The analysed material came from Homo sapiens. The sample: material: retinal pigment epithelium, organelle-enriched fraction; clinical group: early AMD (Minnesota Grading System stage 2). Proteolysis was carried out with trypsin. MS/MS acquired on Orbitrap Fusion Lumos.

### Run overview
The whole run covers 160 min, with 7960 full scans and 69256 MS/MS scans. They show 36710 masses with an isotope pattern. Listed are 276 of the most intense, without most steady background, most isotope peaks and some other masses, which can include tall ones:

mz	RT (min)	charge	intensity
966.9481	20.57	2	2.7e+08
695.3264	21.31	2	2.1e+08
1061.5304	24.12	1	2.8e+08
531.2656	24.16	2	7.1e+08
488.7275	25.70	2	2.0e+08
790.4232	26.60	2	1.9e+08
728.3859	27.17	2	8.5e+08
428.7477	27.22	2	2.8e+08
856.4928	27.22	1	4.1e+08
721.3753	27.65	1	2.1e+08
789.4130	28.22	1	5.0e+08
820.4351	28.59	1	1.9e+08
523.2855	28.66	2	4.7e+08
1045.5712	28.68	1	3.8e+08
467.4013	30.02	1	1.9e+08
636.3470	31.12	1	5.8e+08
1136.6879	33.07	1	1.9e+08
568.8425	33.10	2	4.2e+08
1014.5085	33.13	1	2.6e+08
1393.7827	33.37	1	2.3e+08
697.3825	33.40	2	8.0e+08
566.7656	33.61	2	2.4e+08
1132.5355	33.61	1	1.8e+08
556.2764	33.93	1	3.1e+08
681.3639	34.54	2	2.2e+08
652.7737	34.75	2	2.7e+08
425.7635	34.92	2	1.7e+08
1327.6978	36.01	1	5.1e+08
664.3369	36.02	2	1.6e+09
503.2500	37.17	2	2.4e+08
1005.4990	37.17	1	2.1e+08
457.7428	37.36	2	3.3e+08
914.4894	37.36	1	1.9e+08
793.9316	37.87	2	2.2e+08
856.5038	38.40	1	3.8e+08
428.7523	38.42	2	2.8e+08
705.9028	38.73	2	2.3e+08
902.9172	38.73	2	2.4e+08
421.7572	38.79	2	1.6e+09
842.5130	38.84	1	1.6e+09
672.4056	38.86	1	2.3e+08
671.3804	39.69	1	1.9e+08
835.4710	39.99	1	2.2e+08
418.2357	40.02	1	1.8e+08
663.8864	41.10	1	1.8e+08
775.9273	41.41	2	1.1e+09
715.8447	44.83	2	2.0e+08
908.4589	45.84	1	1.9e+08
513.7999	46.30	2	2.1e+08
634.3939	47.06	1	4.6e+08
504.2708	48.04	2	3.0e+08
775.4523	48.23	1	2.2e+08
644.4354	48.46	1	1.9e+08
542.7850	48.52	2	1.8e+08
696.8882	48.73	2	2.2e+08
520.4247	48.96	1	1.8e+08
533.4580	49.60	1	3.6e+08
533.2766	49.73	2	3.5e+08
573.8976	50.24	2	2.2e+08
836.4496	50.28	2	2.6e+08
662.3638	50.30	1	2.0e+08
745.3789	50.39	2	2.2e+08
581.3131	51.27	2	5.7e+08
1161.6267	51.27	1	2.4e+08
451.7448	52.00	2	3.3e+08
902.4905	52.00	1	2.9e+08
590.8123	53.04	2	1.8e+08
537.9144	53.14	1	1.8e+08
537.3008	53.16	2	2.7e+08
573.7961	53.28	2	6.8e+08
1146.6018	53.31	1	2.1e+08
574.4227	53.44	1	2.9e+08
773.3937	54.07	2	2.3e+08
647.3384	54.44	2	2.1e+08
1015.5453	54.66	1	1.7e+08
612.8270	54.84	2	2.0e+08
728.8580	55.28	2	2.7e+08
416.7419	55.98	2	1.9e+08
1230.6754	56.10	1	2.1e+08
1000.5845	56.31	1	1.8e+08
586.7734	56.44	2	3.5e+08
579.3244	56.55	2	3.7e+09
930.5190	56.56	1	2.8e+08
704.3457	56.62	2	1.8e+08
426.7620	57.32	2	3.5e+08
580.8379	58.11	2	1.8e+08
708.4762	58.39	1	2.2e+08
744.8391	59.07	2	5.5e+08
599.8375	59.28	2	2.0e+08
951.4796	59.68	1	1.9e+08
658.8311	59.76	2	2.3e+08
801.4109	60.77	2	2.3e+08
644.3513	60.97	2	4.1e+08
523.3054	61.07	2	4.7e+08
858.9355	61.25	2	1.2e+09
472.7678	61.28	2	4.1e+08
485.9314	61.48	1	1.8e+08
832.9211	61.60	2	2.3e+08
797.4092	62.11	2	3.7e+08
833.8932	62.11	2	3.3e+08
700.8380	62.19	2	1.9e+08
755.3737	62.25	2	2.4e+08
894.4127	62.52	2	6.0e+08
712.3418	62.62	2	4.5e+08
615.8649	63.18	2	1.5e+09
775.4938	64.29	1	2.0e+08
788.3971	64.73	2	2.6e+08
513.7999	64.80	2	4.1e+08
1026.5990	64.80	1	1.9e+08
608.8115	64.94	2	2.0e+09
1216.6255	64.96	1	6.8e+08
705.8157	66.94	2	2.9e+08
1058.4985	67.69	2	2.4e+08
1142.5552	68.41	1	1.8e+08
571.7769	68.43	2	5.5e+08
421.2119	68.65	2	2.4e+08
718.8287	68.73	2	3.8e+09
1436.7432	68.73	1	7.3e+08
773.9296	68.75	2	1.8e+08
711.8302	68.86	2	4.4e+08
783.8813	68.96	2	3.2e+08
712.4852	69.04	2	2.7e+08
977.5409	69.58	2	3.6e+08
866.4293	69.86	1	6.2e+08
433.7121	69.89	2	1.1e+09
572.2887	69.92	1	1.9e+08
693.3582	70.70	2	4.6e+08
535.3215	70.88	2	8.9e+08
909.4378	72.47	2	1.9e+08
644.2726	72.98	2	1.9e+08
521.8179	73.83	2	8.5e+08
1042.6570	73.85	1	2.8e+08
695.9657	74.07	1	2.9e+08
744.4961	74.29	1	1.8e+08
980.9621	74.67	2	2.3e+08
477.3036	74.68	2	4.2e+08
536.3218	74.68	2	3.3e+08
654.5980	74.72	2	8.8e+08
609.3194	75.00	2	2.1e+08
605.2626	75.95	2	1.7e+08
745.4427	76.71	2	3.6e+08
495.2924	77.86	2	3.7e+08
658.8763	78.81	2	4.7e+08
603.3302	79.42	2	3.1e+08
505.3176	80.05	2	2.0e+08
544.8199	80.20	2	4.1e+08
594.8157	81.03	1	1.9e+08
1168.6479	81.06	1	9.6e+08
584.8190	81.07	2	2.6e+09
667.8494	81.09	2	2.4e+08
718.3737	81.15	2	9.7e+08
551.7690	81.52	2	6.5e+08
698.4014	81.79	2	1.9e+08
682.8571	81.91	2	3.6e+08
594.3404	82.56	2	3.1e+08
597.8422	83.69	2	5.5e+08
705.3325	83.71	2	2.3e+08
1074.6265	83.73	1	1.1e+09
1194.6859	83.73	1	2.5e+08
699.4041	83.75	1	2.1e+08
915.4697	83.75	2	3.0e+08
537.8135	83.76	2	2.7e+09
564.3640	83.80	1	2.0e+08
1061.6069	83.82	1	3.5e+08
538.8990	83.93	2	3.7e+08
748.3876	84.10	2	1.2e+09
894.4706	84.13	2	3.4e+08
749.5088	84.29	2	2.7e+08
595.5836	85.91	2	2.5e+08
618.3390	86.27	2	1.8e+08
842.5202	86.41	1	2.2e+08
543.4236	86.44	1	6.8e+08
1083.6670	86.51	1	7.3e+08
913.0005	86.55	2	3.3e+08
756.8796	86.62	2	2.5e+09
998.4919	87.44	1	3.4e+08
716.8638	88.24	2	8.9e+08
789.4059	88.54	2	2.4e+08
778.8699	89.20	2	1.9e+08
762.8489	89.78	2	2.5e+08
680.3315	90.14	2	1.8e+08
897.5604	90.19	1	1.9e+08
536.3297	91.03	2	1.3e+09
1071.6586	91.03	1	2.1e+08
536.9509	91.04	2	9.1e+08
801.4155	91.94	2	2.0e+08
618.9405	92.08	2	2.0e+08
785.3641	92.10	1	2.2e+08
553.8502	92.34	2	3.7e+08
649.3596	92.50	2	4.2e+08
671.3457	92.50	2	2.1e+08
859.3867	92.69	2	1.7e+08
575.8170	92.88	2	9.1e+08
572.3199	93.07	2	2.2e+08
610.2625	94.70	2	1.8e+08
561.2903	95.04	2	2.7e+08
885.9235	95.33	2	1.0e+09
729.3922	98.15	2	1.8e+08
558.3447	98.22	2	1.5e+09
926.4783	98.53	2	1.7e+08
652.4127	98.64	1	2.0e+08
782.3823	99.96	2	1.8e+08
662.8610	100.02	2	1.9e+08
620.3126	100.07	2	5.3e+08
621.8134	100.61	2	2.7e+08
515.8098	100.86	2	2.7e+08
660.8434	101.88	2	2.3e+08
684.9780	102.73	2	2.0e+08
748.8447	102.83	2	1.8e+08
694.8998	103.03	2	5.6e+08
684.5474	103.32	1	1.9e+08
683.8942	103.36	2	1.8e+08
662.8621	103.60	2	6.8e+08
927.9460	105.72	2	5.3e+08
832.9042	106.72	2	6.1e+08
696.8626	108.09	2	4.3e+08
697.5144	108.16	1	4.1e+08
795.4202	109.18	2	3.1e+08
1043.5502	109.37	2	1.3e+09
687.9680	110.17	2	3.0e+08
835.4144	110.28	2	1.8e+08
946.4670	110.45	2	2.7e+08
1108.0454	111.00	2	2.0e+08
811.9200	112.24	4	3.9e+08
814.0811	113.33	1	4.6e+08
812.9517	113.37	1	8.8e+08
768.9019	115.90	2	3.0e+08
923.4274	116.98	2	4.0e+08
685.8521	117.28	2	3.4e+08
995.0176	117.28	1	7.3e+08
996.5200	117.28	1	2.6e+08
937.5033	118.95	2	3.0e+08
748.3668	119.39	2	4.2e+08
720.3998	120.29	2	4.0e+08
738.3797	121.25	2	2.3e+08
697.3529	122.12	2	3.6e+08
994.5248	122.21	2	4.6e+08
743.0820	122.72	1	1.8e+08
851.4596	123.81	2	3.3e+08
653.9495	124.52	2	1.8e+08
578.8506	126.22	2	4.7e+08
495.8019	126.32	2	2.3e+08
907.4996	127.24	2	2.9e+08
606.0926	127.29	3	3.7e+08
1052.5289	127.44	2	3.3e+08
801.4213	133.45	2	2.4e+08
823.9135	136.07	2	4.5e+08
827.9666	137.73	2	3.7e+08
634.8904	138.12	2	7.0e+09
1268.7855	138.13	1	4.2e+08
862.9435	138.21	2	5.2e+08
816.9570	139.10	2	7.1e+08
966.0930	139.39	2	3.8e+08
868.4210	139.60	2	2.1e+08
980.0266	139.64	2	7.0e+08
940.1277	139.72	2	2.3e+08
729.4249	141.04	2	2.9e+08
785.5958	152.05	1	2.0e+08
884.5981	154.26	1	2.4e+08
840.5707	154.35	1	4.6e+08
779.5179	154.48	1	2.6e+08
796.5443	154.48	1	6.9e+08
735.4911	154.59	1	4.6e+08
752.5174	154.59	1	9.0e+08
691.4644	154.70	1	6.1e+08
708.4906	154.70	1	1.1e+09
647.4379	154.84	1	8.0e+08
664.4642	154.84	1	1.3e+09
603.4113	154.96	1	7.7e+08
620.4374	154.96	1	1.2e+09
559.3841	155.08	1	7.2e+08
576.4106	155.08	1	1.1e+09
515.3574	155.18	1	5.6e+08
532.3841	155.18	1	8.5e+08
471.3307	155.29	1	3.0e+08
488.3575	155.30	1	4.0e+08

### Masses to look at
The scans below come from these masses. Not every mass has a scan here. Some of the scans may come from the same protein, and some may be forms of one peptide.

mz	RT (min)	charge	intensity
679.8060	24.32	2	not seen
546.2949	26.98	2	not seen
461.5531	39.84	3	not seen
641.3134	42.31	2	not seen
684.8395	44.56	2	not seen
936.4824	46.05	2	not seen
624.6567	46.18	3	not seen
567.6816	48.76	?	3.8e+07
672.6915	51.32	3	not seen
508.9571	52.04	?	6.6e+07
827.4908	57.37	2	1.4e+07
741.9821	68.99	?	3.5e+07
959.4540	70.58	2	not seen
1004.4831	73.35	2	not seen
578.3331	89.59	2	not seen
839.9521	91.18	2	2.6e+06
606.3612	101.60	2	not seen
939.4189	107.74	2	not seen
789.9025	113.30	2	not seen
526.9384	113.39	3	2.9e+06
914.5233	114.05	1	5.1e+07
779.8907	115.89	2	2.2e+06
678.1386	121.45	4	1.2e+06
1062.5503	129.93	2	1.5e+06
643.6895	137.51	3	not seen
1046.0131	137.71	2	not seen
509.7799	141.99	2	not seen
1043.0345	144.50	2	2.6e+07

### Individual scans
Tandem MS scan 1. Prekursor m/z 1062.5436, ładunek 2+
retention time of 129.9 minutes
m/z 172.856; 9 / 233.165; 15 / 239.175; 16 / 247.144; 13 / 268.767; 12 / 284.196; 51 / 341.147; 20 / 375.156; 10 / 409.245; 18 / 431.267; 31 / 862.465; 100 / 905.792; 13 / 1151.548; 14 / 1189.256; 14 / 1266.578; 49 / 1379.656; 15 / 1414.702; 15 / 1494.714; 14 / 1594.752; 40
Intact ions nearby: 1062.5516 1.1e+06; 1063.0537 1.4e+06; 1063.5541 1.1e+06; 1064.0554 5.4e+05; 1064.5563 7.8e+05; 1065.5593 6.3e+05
Proposed peptides:
#1 GLLFVTNIDSSDPDQLVYK (prob. 90%)
Protein: Integrin alpha-7 (ITGA7, Q13683)
Ion assignments: 247.144 [internal-FV], 284.196 [b3], 341.147 [internal-PDQ], 409.245 [y3], 431.267 [b4], 862.465 [y7], 1151.548 [y10], 1266.578 [y11], 1379.656 [y12], 1594.752 [y14]

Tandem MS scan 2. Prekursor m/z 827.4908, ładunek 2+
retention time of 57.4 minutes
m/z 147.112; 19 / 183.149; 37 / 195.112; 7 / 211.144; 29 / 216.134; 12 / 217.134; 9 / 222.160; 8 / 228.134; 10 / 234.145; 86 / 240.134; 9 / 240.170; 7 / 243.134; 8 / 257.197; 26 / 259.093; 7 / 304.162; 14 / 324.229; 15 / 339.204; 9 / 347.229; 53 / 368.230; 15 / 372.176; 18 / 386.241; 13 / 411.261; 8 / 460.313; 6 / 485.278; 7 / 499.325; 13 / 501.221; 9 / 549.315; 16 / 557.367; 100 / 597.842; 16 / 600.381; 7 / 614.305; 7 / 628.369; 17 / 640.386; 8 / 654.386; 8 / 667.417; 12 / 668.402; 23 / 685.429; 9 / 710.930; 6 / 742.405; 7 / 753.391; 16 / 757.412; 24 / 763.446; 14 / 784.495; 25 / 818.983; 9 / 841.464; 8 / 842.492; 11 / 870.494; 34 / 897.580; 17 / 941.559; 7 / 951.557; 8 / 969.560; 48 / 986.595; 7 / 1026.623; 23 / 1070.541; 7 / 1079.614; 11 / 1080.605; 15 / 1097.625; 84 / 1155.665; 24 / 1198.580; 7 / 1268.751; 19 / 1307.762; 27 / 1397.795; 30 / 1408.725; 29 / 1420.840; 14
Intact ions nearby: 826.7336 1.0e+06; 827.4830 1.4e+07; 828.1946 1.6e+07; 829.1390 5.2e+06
Proposed peptides:
#1 KKELEEIVQPIISK (prob. 99%)
Protein: Endoplasmic reticulum chaperone BiP (HSPA5, P11021)
Ion assignments: 147.112 [y1], 183.149 [internal-PI-CO], 211.144 [internal-PI], 216.134 [y2-H2O], 228.134 [internal-VQ], 234.145 [y2], 240.170 [b2-NH3], 243.134 [internal-EL], 257.197 [b2], 259.093 [internal-EE], 324.229 [internal-PII], 339.204 [internal-QPI], 347.229 [y3], 368.230 [b3-H2O], 372.176 [internal-ELE], 386.241 [b3], 411.261 [internal-PIIS], 460.313 [y4], 499.325 [b4], 501.221 [internal-ELEE], 549.315 [b9^2+], 557.367 [y5], 597.842 [b10^2+], 628.369 [b5], 654.386 [b11^2+], 667.417 [y6-H2O], 668.402 [y6-NH3], 685.429 [y6], 710.930 [b12^2+], 757.412 [b6], 763.446 [y13^2+], 784.495 [y7], 818.983 [precursor-NH3^2+], 870.494 [b7], 897.580 [y8], 951.557 [b8-H2O], 969.560 [b8], 1026.623 [y9], 1079.614 [b9-H2O], 1080.605 [b9-NH3], 1097.625 [b9], 1155.665 [y10], 1268.751 [y11], 1307.762 [b11], 1397.795 [y12], 1420.840 [b12]

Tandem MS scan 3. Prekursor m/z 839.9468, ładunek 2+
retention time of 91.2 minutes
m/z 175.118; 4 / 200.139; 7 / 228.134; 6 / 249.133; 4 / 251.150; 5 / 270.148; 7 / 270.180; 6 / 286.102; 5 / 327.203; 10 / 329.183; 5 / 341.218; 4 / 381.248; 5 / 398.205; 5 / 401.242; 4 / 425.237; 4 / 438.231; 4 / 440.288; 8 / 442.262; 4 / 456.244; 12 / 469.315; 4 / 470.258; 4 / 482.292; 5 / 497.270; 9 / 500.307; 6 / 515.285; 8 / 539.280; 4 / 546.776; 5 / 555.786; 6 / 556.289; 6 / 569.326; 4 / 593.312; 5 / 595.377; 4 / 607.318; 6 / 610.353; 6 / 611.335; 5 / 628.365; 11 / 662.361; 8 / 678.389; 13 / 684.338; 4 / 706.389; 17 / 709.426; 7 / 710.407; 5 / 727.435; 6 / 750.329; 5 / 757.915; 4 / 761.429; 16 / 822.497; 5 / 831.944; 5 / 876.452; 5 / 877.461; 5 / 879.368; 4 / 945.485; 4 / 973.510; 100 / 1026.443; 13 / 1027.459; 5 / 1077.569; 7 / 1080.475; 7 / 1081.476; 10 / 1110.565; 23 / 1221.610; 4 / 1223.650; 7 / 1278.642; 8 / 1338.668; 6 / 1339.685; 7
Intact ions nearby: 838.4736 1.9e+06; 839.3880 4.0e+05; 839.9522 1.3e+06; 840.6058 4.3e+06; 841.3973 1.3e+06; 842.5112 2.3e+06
Proposed peptides:
#1 VGLADLHPDVFATAPR (prob. 99%)
Protein: Large ribosomal subunit protein uL4m (MRPL4, Q9BYD3)
Ion assignments: 175.118 [y1], 251.150 [internal-LH], 270.180 [b3], 341.218 [b4], 438.231 [b5-H2O], 456.244 [b5], 515.285 [y5], 546.776 [y10-H2O^2+], 555.786 [y10^2+], 556.289 [y10^2+ 13C], 569.326 [b6], 662.361 [y6], 678.389 [a7], 706.389 [b7], 761.429 [y7], 876.452 [y8], 877.461 [y8 13C], 973.510 [y9], 1110.565 [y10], 1223.650 [y11], 1338.668 [y12]

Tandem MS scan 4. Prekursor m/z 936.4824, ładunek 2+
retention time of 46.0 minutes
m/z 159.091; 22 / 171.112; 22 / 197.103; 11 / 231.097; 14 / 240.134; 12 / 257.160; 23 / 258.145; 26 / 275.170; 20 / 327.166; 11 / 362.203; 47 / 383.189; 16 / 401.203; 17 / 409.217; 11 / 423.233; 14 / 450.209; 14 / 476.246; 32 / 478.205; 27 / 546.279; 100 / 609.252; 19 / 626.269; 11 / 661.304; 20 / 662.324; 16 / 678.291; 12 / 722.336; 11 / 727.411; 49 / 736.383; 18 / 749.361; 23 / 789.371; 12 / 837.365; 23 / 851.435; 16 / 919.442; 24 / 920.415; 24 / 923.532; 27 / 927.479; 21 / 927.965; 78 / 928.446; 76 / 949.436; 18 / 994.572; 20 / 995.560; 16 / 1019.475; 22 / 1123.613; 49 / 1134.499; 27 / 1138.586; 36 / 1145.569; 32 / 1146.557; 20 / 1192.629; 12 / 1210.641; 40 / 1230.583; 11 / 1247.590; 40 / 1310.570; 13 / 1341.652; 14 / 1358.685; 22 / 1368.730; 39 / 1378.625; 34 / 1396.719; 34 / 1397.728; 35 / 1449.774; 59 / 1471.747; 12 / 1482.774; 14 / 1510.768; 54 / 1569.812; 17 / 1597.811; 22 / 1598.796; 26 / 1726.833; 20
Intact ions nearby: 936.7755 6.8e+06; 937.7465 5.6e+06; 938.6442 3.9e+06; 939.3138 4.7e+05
Proposed peptides:
#1 AVTELGRPVAESWNSQK (prob. 99%)
Protein: HLA class II histocompatibility antigen, DR beta 3 chain (HLA-DRB3, P79483)
Ion assignments: 159.091 [Imm-W], 171.112 [b2], 231.097 [internal-TE], 257.160 [y2-H2O], 258.145 [y2-NH3], 275.170 [y2], 362.203 [y3], 383.189 [b4-H2O], 401.203 [b4], 476.246 [y4], 662.324 [y5], 727.411 [b7], 736.383 [y13^2+], 749.361 [y6], 851.435 [y15^2+], 923.532 [b9], 927.479 [precursor-H2O^2+], 927.965 [precursor-NH3^2+], 949.436 [y8], 994.572 [b10], 1123.613 [b11], 1145.569 [y10], 1192.629 [b12-H2O], 1210.641 [b12], 1341.652 [y12-NH3], 1358.685 [y12], 1368.730 [a13], 1396.719 [b13], 1397.728 [b13 13C], 1471.747 [y13], 1482.774 [a14], 1510.768 [b14], 1597.811 [b15]

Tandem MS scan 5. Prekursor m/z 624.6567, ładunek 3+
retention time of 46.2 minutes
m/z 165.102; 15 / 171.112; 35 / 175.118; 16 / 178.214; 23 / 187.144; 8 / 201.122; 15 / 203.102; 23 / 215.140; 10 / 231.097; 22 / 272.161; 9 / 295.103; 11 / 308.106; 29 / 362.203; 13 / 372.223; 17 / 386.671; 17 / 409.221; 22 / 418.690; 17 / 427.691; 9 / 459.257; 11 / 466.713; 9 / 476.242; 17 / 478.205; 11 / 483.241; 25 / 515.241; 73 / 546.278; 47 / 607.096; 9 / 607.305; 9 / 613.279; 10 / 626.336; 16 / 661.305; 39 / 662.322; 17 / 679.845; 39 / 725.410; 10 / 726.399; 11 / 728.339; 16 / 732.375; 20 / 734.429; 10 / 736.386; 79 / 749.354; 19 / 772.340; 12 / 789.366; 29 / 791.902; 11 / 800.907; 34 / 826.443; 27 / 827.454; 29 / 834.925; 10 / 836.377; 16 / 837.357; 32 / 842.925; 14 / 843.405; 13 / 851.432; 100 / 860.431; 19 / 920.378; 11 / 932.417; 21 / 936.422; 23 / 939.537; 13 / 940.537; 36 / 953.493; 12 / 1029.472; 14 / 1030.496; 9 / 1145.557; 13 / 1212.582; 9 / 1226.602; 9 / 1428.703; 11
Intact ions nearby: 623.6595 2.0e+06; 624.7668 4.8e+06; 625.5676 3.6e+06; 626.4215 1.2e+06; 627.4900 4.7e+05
Same neutral mass as scan 4, at another charge and at about the same time. Recurring here: scan 4's b2, y3, y4, y5, y6, y10, y13^2+ and y15^2+.
Proposed peptides:
#1 AVTELGRPVAESWNSQK (prob. 99%)
Protein: HLA class II histocompatibility antigen, DR beta 3 chain (HLA-DRB3, P79483)
Ion assignments: 171.112 [b2], 272.161 [b3], 362.203 [y3], 466.713 [y8-NH3^2+], 476.242 [y4], 662.322 [y5], 679.845 [y12^2+], 736.386 [y13^2+], 749.354 [y6], 791.902 [y14-H2O^2+], 800.907 [y14^2+], 842.925 [y15-NH3^2+], 851.432 [y15^2+], 932.417 [y8-NH3], 1030.496 [y9-H2O], 1145.557 [y10]

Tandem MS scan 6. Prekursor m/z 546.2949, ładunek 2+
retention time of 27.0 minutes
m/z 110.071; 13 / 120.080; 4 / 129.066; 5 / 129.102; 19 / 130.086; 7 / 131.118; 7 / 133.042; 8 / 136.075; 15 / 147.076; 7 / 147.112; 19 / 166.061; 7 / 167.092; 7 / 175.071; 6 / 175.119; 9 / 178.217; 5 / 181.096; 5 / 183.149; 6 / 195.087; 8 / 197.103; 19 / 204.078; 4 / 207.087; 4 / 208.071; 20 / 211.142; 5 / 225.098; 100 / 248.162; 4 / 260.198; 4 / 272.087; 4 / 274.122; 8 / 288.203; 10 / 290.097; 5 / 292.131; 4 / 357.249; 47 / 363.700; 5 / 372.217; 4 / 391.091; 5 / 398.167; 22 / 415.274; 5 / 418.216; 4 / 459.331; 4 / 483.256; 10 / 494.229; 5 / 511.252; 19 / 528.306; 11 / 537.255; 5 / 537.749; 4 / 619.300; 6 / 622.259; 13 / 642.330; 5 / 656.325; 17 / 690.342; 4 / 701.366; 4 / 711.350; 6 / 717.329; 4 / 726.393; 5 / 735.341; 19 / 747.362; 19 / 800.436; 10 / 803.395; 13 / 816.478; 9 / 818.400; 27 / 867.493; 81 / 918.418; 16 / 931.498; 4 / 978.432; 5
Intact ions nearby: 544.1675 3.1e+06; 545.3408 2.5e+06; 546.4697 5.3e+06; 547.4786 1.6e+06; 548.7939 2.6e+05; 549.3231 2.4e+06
Proposed peptides:
#1 SHPDNAIPIK (prob. 99%)
Protein: CTD nuclear envelope phosphatase 1 (CTDNEP1, O95476)
Ion assignments: 110.071 [Imm-H], 129.102 [y1-H2O], 130.086 [y1-NH3], 147.112 [y1], 183.149 [internal-IP-CO], 197.103 [a2], 207.087 [b2-H2O], 211.142 [internal-IP], 225.098 [b2], 260.198 [y2], 357.249 [y3], 398.167 [internal-PDNA], 511.252 [internal-PDNAI], 622.259 [b6], 717.329 [b7-H2O], 735.341 [b7], 867.493 [y8]

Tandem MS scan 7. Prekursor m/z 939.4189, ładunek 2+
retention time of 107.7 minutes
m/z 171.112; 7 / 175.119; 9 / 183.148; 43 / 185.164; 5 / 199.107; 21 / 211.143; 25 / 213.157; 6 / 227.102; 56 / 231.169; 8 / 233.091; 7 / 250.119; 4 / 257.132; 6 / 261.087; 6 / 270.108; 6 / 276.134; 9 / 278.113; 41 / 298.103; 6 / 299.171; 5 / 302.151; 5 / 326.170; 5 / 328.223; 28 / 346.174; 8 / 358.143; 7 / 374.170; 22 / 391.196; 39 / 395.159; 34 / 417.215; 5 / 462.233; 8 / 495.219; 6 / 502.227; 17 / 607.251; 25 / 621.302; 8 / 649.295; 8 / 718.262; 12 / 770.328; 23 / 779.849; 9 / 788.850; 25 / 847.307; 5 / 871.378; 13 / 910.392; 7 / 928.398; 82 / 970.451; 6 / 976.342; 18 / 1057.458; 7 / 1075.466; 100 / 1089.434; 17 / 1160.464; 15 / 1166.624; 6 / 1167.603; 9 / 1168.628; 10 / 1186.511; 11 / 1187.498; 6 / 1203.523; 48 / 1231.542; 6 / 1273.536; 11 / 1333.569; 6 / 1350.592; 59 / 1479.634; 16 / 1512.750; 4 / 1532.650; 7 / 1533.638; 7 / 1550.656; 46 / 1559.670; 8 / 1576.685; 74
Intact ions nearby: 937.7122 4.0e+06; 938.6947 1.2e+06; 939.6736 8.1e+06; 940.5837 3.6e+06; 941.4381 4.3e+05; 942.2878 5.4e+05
Proposed peptides:
#1 GLMPEFQFGTYSESER (prob. 99%)
Protein: Lipid scramblase CLPTM1L (CLPTM1L, Q96KA5)
Ion assignments: 171.112 [b2], 175.119 [y1], 199.107 [internal-PE-CO], 227.102 [internal-PE], 276.134 [internal-FQ], 302.151 [b3], 358.143 [internal-MPE], 374.170 [y3-NH3], 391.196 [y3], 502.227 [y4-H2O], 649.295 [internal-PEFQF], 770.328 [y6], 779.849 [y13-H2O^2+], 788.850 [y13^2+], 871.378 [y7], 910.392 [y8-H2O], 928.398 [y8], 1057.458 [y9-H2O], 1075.466 [y9], 1203.523 [y10], 1333.569 [y11-NH3], 1350.592 [y11], 1479.634 [y12], 1559.670 [y13-NH3], 1576.685 [y13]
Further peaks fit a co-eluting peptide: YNLAIEEHC[Carbamidomethyl]TFGDPIV (2+, m/z 939.44): 231.169 [y2], 278.113 [b2], 328.223 [y3], 462.233 [b4], 1231.542 [b10], 1550.656 [b13]

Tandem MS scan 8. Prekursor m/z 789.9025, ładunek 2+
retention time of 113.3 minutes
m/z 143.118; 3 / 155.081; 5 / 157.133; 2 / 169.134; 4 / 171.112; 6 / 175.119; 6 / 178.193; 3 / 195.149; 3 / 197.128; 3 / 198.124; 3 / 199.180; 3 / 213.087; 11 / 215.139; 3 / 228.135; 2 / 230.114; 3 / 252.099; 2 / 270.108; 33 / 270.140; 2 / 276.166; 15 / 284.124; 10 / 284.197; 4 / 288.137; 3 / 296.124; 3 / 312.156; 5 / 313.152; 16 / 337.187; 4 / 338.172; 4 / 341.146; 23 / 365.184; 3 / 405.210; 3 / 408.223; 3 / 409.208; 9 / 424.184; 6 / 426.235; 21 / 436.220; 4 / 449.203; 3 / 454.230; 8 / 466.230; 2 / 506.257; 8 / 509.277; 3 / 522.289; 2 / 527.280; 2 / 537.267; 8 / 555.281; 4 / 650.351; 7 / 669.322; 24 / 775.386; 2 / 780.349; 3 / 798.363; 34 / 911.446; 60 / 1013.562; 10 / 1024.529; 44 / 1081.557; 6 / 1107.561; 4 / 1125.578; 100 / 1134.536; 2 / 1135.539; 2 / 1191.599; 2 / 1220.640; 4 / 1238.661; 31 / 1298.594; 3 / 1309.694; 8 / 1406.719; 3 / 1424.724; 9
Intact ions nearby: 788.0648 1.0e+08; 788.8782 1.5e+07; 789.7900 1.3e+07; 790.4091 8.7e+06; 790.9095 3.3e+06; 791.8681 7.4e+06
Proposed peptides:
#1 GPDALTLLEYTETR (prob. 99%)
Protein: CDK5 regulatory subunit-associated protein 3 (CDK5RAP3, Q96JB5)
Ion assignments: 155.081 [b2], 175.119 [y1], 197.128 [internal-LT-H2O], 213.087 [internal-PD], 215.139 [internal-LT], 252.099 [b3-H2O], 270.108 [b3], 276.166 [y2], 284.124 [internal-PDA], 313.152 [a4], 341.146 [b4], 405.210 [y3], 426.235 [a5], 436.220 [b5-H2O], 454.230 [b5], 506.257 [y4], 527.280 [a6], 537.267 [b6-H2O], 555.281 [b6], 650.351 [b7-H2O], 669.322 [y5], 780.349 [y6-H2O], 798.363 [y6], 911.446 [y7], 1024.529 [y8], 1107.561 [y9-H2O], 1125.578 [y9], 1238.661 [y10], 1309.694 [y11], 1406.719 [y12-H2O], 1424.724 [y12]

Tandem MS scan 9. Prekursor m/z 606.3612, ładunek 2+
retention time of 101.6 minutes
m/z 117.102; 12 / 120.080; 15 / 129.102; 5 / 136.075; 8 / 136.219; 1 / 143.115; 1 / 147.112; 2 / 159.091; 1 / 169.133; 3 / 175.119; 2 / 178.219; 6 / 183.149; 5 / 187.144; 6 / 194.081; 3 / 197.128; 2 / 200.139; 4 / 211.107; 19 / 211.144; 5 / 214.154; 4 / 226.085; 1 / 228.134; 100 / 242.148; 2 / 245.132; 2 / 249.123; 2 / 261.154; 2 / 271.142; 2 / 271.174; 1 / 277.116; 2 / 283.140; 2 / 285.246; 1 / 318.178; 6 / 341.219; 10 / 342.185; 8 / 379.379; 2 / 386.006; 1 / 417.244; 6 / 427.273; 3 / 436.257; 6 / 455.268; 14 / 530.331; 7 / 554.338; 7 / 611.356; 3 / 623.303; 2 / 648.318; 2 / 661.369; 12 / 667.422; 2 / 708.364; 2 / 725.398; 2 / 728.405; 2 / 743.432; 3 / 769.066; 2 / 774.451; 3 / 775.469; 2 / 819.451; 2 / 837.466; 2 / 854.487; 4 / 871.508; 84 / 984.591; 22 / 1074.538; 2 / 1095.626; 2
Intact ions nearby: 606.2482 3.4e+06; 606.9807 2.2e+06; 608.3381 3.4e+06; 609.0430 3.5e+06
Proposed peptides:
#1 VQIPIMLVGNK (prob. 99%)
Protein: GTP-binding protein Rheb (RHEB, Q15382)
Ion assignments: 129.102 [y1-H2O], 147.112 [y1], 183.149 [internal-IP-CO], 200.139 [a2], 211.107 [b2-NH3], 211.144 [internal-IP], 214.154 [internal-QI-CO], 228.134 [b2], 242.148 [internal-QI], 245.132 [internal-IM], 261.154 [y2], 271.142 [internal-VGN], 318.178 [y3], 341.219 [b3], 342.185 [internal-PIM], 417.244 [y4], 436.257 [y8^2+], 455.268 [internal-IPIM], 530.331 [y5], 554.338 [internal-PIMLV], 611.356 [internal-PIMLVG], 661.369 [y6], 774.451 [y7], 854.487 [y8-NH3], 871.508 [y8], 984.591 [y9], 1095.626 [y10-NH3]

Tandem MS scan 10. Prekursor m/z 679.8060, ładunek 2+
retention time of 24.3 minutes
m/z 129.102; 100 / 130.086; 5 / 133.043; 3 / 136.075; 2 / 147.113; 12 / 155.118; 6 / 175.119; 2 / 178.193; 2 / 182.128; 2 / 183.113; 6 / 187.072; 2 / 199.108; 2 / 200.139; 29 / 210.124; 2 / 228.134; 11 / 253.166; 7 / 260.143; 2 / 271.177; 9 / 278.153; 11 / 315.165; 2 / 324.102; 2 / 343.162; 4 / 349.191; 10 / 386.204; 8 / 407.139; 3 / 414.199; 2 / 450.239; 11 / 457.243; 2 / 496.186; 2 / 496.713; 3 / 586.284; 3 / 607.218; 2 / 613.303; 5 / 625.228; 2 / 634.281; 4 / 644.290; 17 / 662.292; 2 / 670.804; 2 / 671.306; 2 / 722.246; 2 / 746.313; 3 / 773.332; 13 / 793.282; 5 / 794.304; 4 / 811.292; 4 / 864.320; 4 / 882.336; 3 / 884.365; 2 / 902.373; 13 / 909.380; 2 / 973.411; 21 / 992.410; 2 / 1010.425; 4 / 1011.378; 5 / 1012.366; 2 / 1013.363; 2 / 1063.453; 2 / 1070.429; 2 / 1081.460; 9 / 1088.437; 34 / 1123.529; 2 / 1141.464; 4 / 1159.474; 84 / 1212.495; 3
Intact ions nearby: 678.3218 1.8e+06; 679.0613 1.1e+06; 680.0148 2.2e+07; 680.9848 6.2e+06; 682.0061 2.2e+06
Proposed peptides:
#1 AKADAEC[Carbamidomethyl]YTAMK (prob. 99%)
Protein: Erlin-2 (ERLIN2, O94905)
Ion assignments: 129.102 [y1-H2O], 130.086 [y1-NH3], 133.043 [Imm-C(cam)], 136.075 [Imm-Y], 147.113 [y1], 182.128 [b2-H2O], 183.113 [b2-NH3], 187.072 [internal-AD], 200.139 [b2], 253.166 [b3-H2O], 260.143 [y2-H2O], 271.177 [b3], 278.153 [y2], 315.165 [internal-KAD], 324.102 [internal-C[Carbamidomethyl]Y], 349.191 [y3], 386.204 [b4], 450.239 [y4], 457.243 [b5], 496.186 [internal-C[Carbamidomethyl]YTA], 496.713 [b9-H2O^2+], 586.284 [b6], 613.303 [y5], 644.290 [y11^2+], 670.804 [precursor-H2O^2+], 671.306 [precursor-H2O^2+ 13C], 746.313 [b7], 773.332 [y6], 884.365 [y7-H2O], 902.373 [y7], 909.380 [b8], 973.411 [y8], 992.410 [b9-H2O], 1010.425 [b9], 1063.453 [b10-H2O], 1070.429 [y9-H2O], 1081.460 [b10], 1088.437 [y9], 1141.464 [y10-H2O], 1159.474 [y10], 1212.495 [b11]

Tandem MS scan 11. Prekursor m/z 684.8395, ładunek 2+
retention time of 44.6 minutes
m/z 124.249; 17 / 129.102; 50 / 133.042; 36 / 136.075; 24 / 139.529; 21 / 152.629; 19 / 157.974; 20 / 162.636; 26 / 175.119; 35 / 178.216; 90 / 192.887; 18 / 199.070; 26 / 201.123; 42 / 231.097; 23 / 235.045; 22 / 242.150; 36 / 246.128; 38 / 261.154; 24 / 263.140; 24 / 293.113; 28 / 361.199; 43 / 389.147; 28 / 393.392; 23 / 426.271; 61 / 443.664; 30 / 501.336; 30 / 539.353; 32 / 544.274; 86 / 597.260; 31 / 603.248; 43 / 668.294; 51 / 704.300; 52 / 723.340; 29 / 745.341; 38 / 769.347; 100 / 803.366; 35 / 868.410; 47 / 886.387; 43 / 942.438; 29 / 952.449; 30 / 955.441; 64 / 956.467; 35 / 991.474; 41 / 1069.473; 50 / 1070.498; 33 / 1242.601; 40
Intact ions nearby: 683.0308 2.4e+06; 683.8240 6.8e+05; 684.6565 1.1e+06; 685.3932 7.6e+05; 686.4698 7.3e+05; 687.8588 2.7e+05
Proposed peptides:
#1 LSVNSVTAGDYSR (prob. 99%)
Protein: Translin (TSN, Q15631)
Ion assignments: 136.075 [Imm-Y], 175.119 [y1], 201.123 [b2], 597.260 [y5], 668.294 [y6], 769.347 [y7], 868.410 [y8], 955.441 [y9], 1069.473 [y10]

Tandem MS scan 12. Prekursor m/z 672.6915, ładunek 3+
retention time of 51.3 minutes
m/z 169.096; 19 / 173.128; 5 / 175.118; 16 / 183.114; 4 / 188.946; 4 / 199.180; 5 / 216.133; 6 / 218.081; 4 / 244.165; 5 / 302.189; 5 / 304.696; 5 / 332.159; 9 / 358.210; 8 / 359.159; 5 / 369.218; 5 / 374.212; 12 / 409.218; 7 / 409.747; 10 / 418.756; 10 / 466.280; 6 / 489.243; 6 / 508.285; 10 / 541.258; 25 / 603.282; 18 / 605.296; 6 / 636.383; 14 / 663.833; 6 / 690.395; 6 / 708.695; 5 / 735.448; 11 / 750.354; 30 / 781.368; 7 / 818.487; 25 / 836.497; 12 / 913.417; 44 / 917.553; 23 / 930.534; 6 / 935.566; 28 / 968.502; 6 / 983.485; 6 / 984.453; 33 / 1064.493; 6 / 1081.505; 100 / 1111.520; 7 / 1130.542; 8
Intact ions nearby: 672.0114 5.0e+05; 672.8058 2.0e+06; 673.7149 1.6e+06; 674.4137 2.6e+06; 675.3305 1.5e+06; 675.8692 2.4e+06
Proposed peptides:
#1 KVTHAVVTVPAYFNDAQR (prob. 99%)
Protein: Endoplasmic reticulum chaperone BiP (HSPA5, P11021)
Ion assignments: 169.096 [internal-PA], 175.118 [y1], 332.159 [internal-PAY], 374.212 [y3], 409.218 [internal-VTHA], 409.747 [b8-H2O^2+], 418.756 [b8^2+], 466.280 [b4], 489.243 [y4], 541.258 [y9^2+], 603.282 [y5], 636.383 [b6], 735.448 [b7], 750.354 [y6], 818.487 [b8-H2O], 836.497 [b8], 913.417 [y7], 917.553 [b9-H2O], 935.566 [b9], 984.453 [y8], 1064.493 [y9-NH3], 1081.505 [y9]

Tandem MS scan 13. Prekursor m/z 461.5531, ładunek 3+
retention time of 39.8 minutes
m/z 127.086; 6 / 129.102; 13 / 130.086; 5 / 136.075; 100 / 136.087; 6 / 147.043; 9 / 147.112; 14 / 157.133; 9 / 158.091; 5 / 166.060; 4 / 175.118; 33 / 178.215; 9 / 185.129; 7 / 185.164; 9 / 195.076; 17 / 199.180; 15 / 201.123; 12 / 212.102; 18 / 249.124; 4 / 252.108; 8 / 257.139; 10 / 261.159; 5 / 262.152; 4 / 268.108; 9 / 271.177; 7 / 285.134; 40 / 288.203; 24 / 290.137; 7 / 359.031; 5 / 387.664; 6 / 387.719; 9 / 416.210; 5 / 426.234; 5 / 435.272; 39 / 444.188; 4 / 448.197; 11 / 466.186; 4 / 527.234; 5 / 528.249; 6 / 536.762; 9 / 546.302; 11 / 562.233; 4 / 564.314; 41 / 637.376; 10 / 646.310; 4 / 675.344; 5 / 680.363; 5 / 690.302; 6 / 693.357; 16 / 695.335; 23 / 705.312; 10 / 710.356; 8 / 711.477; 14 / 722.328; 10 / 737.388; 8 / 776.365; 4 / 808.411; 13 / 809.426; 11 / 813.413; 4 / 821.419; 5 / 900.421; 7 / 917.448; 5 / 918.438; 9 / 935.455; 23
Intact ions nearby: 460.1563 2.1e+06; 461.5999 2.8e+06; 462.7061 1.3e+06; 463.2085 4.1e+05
Proposed peptides:
#1 YFHNQEEFLR (prob. 99%)
Protein: HLA class II histocompatibility antigen, DR beta 3 chain (HLA-DRB3, P79483)
Ion assignments: 136.075 [Imm-Y], 158.091 [y1-NH3], 175.118 [y1], 252.108 [internal-HN], 257.139 [internal-FH-CO], 261.159 [internal-FL], 271.177 [y2-NH3], 285.134 [internal-FH], 288.203 [y2], 435.272 [y3], 448.197 [b3], 466.186 [b7-NH3^2+], 527.234 [internal-FHNQ], 528.249 [y8-NH3^2+], 536.762 [y8^2+], 546.302 [y4-H2O], 564.314 [y4], 675.344 [y5-H2O], 690.302 [b5], 693.357 [y5], 821.419 [y6], 917.448 [y7-H2O], 918.438 [y7-NH3], 935.455 [y7]

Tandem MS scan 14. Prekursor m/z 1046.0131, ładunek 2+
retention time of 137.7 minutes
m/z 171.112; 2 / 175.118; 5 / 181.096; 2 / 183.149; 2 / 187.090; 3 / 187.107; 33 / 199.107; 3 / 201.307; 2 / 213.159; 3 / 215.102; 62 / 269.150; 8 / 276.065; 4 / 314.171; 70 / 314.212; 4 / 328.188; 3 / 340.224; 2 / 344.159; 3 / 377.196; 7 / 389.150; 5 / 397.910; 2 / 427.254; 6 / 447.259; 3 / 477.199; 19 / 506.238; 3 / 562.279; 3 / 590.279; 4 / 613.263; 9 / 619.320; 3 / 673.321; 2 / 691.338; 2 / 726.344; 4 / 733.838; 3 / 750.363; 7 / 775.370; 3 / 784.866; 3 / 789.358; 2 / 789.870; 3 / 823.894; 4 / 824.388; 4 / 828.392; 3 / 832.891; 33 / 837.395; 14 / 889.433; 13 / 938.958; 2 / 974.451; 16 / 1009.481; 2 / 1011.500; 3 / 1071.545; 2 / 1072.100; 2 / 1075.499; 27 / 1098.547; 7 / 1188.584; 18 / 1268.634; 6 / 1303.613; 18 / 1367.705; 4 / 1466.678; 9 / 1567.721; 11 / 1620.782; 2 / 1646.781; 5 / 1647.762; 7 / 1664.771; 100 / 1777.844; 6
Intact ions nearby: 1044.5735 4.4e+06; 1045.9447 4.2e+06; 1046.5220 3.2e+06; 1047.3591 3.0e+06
Proposed peptides:
#1 DVVLPTYDITHSMLEAMR (prob. 99%)
Protein: Protein O-glucosyltransferase 3 (POGLUT3, Q7Z4H8)
Ion assignments: 171.112 [internal-PT-CO], 175.118 [y1], 181.096 [internal-PT-H2O], 187.107 [a2], 199.107 [internal-PT], 213.159 [internal-VL], 215.102 [b2], 314.171 [b3], 377.196 [y3], 427.254 [b4], 477.199 [internal-PTYD], 506.238 [y4], 590.279 [internal-PTYDI], 619.320 [y5], 733.838 [y12^2+], 750.363 [y6], 832.891 [y14^2+], 837.395 [y7], 889.433 [y15^2+], 938.958 [y16^2+], 974.451 [y8], 1075.499 [y9], 1188.584 [y10], 1303.613 [y11], 1466.678 [y12], 1567.721 [y13], 1664.771 [y14], 1777.844 [y15]

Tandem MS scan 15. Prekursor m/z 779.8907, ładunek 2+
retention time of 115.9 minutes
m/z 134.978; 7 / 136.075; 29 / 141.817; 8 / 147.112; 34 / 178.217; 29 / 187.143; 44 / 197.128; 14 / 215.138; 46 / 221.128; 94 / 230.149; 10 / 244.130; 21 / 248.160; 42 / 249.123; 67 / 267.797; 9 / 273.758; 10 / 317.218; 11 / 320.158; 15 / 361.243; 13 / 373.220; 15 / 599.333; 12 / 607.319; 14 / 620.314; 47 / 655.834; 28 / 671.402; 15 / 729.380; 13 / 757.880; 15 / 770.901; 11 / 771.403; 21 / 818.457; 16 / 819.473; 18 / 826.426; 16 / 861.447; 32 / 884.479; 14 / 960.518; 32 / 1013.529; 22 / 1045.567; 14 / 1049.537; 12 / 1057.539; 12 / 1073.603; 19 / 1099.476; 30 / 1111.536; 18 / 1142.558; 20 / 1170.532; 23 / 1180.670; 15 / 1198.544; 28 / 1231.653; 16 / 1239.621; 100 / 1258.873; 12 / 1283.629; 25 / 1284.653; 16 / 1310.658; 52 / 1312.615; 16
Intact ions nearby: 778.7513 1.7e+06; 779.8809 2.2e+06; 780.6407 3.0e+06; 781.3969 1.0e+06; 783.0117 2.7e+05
Proposed peptides: unknown

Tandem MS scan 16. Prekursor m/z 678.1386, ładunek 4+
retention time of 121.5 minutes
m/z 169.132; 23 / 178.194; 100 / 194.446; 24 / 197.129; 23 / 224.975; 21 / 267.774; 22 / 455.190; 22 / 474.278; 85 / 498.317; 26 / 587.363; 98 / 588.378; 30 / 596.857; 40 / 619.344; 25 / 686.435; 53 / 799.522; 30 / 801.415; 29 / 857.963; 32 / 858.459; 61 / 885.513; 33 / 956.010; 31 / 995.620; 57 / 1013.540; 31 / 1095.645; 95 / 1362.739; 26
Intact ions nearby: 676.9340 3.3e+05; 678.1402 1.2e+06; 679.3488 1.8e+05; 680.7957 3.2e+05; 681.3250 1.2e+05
Proposed peptides:
#1 NELHN[Deamidated]LLDKPQLQGIPVLVLGNKR (prob. 40%)
#2 N[Deamidated]ELHNLLDKPQLQGIPVLVLGNKR (prob. 35%)
#3 NELHNLLDKPQ[Deamidated]LQGIPVLVLGNKR (prob. 5%)
#4 NELHNLLDKPQLQ[Deamidated]GIPVLVLGNKR (prob. 5%)
#5 other (prob. 15%)
The fragments leave the site open.
Protein: ADP-ribosylation factor-like protein 8A (ARL8A, Q96BM9) (or a close relative)
Ion assignments for the leading candidate: 169.132 [internal-PV-CO], 197.129 [internal-PV], 474.278 [y4], 498.317 [y9^2+], 587.363 [y5], 686.435 [y6], 799.522 [y7], 801.415 [b14^2+], 857.963 [b15^2+], 858.459 [b15^2+ 13C], 956.010 [b17^2+], 995.620 [y9]

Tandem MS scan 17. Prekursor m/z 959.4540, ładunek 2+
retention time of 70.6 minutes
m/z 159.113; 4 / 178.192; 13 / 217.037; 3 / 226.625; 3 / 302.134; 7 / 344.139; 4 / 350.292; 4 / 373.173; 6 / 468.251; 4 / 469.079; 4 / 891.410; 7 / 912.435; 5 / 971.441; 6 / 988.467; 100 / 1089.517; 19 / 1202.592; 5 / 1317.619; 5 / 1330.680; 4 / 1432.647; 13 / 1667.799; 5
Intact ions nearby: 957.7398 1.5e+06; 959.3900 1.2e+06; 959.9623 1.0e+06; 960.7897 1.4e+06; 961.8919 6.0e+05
Proposed peptides:
#1 SVDALDDLTPPSTAESGSR (prob. 90%)
Protein: Lipolysis-stimulated lipoprotein receptor (LSR, Q86X29)
Ion assignments: 159.113 [a2], 302.134 [b3], 373.173 [b4], 468.251 [b5-H2O], 891.410 [y9], 912.435 [b9-H2O], 971.441 [y10-NH3], 988.467 [y10], 1089.517 [y11], 1202.592 [y12], 1317.619 [y13], 1432.647 [y14]

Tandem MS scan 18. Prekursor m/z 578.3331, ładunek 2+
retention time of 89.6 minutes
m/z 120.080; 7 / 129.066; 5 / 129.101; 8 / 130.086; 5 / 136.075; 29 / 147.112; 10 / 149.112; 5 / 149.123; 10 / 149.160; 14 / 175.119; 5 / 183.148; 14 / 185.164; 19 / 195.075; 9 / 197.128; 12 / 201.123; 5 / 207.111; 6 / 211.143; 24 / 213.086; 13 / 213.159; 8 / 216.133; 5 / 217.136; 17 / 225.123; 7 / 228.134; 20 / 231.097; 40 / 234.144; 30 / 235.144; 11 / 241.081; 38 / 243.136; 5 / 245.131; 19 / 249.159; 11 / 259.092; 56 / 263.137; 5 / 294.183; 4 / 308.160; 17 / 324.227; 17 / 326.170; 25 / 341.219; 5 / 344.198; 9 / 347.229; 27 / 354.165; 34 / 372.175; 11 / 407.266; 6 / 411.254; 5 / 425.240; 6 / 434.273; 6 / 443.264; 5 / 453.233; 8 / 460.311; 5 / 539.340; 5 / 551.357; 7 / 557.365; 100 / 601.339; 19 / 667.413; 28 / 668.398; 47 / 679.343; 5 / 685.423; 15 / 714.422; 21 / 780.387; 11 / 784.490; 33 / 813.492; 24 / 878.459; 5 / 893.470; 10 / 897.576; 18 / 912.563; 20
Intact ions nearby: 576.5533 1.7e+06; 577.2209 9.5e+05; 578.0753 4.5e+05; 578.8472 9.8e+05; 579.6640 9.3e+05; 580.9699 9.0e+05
Compared with scan 2, this peptide measures about 498.32 Da lighter. Recurring here: scan 2's y1, y2, y3, y4, y5, y6, y7 and y8. Moved by the same mass: that scan's b6 to 259.092 (b2 here), b7 to 372.175 (b3 here).
Proposed peptides:
#1 EEIVQPIISK (prob. 99%)
Protein: Endoplasmic reticulum chaperone BiP (HSPA5, P11021)
Ion assignments: 129.101 [y1-H2O], 130.086 [y1-NH3], 147.112 [y1], 183.148 [internal-PI-CO], 185.164 [internal-IV-CO], 201.123 [internal-IS], 211.143 [internal-PI], 213.159 [internal-IV], 216.133 [y2-H2O], 228.134 [internal-VQ], 231.097 [a2], 234.144 [y2], 241.081 [b2-H2O], 259.092 [b2], 324.227 [internal-PII], 341.219 [internal-IVQ], 347.229 [y3], 354.165 [b3-H2O], 372.175 [b3], 453.233 [b4-H2O], 460.311 [y4], 557.365 [y5], 667.413 [y6-H2O], 668.398 [y6-NH3], 685.423 [y6], 784.490 [y7], 897.576 [y8]

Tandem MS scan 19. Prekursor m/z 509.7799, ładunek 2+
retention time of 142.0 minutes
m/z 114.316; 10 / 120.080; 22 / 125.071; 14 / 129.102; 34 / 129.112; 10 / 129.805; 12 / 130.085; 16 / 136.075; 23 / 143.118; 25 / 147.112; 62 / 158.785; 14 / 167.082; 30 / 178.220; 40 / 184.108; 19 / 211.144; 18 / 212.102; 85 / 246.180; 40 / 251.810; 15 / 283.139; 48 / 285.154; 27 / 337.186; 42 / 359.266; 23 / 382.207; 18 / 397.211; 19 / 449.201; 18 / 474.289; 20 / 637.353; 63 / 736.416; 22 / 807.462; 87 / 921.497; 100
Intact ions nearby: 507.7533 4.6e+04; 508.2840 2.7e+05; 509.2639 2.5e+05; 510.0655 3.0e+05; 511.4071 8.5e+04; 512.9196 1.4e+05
Proposed peptides:
#1 PNAVYDIVK (prob. 99%)
Protein: Erlin-2 (ERLIN2, O94905)
Ion assignments: 129.102 [y1-H2O], 130.085 [y1-NH3], 136.075 [Imm-Y], 147.112 [y1], 184.108 [a2], 212.102 [b2], 246.180 [y2], 283.139 [b3], 285.154 [internal-NAV], 359.266 [y3], 382.207 [b4], 449.201 [internal-AVYD], 474.289 [y4], 637.353 [y5], 736.416 [y6], 807.462 [y7], 921.497 [y8]

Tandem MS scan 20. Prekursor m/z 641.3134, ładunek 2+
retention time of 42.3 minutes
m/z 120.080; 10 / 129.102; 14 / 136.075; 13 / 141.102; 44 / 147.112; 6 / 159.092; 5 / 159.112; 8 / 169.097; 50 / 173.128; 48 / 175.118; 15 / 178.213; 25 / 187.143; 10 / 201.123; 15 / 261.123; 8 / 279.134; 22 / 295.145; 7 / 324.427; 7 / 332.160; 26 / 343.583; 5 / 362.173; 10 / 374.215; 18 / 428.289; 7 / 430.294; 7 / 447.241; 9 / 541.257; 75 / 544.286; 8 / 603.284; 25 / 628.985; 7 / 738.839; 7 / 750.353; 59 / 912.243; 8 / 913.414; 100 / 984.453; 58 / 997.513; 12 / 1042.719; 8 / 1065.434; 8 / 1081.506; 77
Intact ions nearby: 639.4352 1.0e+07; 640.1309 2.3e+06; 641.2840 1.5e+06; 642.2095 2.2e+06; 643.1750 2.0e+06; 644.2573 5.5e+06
Against scan 12, the neutral mass is about 734.44 Da lighter. The peaks in common include scan 12's y1, y3, y5, y6, y7, y8, y9 and y9^2+. Shifted by that mass: that scan's b9 to 201.123 (b2 here).
Proposed peptides:
#1 TVPAYFNDAQR (prob. 99%)
Protein: Endoplasmic reticulum chaperone BiP (HSPA5, P11021)
Ion assignments: 120.080 [Imm-F], 136.075 [Imm-Y], 141.102 [internal-PA-CO], 169.097 [internal-PA], 173.128 [a2], 175.118 [y1], 201.123 [b2], 332.160 [internal-PAY], 374.215 [y3], 541.257 [y9^2+], 603.284 [y5], 750.353 [y6], 913.414 [y7], 984.453 [y8], 1081.506 [y9]

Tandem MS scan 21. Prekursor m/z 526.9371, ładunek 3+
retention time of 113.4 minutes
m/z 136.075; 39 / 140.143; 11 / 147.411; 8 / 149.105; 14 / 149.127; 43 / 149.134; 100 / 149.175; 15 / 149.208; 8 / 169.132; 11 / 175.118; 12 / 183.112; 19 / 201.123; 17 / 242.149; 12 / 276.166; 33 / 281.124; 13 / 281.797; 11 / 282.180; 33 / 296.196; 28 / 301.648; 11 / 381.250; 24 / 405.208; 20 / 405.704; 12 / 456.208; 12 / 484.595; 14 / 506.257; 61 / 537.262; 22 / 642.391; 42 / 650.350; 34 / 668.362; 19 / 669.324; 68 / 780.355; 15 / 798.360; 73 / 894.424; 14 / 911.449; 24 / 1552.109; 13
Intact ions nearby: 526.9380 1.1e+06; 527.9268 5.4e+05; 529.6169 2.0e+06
Same neutral mass as scan 8, at another charge and at about the same time. Recurring here: scan 8's y1, y2, y3, y4, y5, y6 and y7.
Proposed peptides:
#1 GPDALTLLEYTETR (prob. 99%)
Protein: CDK5 regulatory subunit-associated protein 3 (CDK5RAP3, Q96JB5)
Ion assignments: 136.075 [Imm-Y], 175.118 [y1], 276.166 [y2], 405.208 [y3], 506.257 [y4], 537.262 [b6-H2O], 650.350 [b7-H2O], 668.362 [b7], 669.324 [y5], 780.355 [y6-H2O], 798.360 [y6], 894.424 [y7-NH3], 911.449 [y7]

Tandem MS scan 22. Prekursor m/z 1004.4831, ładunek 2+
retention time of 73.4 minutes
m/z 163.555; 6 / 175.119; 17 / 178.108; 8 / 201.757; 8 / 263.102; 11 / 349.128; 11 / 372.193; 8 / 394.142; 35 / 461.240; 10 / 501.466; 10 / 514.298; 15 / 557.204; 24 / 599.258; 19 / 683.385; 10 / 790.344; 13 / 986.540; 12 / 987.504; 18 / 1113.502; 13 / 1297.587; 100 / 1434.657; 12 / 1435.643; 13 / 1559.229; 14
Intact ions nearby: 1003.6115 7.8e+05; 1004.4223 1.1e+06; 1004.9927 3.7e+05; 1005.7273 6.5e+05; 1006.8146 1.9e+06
Proposed peptides:
#1 ELFALHPSPDEEEPIER (prob. 90%)
Protein: Dedicator of cytokinesis protein 7 (DOCK7, Q96N67)
Ion assignments: 175.119 [y1], 372.193 [b3-H2O], 461.240 [b4], 514.298 [y4], 1113.502 [y9], 1297.587 [y11], 1434.657 [y12]

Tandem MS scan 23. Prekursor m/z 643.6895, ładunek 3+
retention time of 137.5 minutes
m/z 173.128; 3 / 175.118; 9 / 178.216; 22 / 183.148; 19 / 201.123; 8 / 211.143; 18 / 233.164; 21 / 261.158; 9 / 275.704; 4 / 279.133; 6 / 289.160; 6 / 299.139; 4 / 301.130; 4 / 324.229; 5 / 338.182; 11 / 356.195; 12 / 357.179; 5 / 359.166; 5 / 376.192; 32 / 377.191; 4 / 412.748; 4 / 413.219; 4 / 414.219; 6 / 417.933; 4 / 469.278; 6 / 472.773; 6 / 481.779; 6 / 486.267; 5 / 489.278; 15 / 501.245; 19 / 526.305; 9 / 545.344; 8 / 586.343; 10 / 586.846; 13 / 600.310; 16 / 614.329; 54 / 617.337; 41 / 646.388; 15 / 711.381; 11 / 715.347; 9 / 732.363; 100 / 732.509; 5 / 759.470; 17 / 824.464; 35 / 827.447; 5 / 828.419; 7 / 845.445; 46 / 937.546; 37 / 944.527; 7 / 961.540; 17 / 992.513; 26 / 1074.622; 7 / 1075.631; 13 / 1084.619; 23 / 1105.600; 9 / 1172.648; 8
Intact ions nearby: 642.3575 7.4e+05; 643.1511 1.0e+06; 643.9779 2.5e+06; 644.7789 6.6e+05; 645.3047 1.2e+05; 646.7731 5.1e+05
Proposed peptides:
#1 TVHYLPILFIDQLSNR (prob. 99%)
Protein: Lipid scramblase CLPTM1L (CLPTM1L, Q96KA5)
Ion assignments: 173.128 [a2], 175.118 [y1], 183.148 [internal-LP-CO], 201.123 [b2], 211.143 [internal-LP], 233.164 [internal-LF-CO], 261.158 [internal-LF], 289.160 [y2], 301.130 [internal-HY], 324.229 [internal-LPI], 338.182 [b3], 356.195 [b6^2+], 357.179 [internal-IDQ], 359.166 [y3-NH3], 376.192 [y3], 414.219 [y7-H2O^2+], 469.278 [b8^2+], 489.278 [y4], 501.245 [b4], 600.310 [y5-NH3], 614.329 [b5], 617.337 [y5], 711.381 [b6], 732.363 [y6], 824.464 [b7], 828.419 [y7-NH3], 845.445 [y7], 937.546 [b8], 992.513 [y8], 1084.619 [b9], 1105.600 [y9]

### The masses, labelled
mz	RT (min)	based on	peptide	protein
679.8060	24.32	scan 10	AKADAEC[Carbamidomethyl]YTAMK	ERLIN2
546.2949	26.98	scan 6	SHPDNAIPIK	CTDNEP1
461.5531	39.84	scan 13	YFHNQEEFLR	HLA-DRB3
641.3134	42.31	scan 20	TVPAYFNDAQR	HSPA5
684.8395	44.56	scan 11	LSVNSVTAGDYSR	TSN
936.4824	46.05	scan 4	AVTELGRPVAESWNSQK	HLA-DRB3
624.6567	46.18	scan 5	AVTELGRPVAESWNSQK	HLA-DRB3
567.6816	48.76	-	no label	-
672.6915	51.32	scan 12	KVTHAVVTVPAYFNDAQR	HSPA5
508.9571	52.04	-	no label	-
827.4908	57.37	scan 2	KKELEEIVQPIISK	HSPA5
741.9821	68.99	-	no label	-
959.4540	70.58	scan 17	SVDALDDLTPPSTAESGSR	LSR
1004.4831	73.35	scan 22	ELFALHPSPDEEEPIER	DOCK7
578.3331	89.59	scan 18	EEIVQPIISK	HSPA5
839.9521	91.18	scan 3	VGLADLHPDVFATAPR	MRPL4
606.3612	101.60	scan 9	VQIPIMLVGNK	RHEB
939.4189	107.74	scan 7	GLMPEFQFGTYSESER	CLPTM1L
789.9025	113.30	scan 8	GPDALTLLEYTETR	CDK5RAP3
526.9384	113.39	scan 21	GPDALTLLEYTETR	CDK5RAP3
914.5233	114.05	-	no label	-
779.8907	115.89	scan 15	no label	-
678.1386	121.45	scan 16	NELHN[Deamidated]LLDKPQLQGIPVLVLGNKR (site uncertain)	ARL8A (or a close relative)
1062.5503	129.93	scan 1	GLLFVTNIDSSDPDQLVYK	ITGA7
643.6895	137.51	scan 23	TVHYLPILFIDQLSNR	CLPTM1L
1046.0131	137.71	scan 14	DVVLPTYDITHSMLEAMR	POGLUT3
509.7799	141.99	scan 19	PNAVYDIVK	ERLIN2
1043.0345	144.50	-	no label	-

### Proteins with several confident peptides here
- Scans 2, 12, 18 and 20: 4 peptides of Endoplasmic reticulum chaperone BiP (HSPA5, P11021). These scans cover residues 164-181 and 620-633 of its 654 residues.
- Scans 4, 5 and 13: 2 peptides of HLA class II histocompatibility antigen, DR beta 3 chain (HLA-DRB3, P79483). These scans cover residues 59-68 and 78-94 of its 266 residues.
- Scans 7 and 23: 2 peptides of Lipid scramblase CLPTM1L (CLPTM1L, Q96KA5). These scans cover residues 206-221 and 376-391 of its 538 residues.
- Scans 10 and 19: 2 peptides of Erlin-2 (ERLIN2, O94905). These scans cover residues 97-105 and 256-267 of its 339 residues.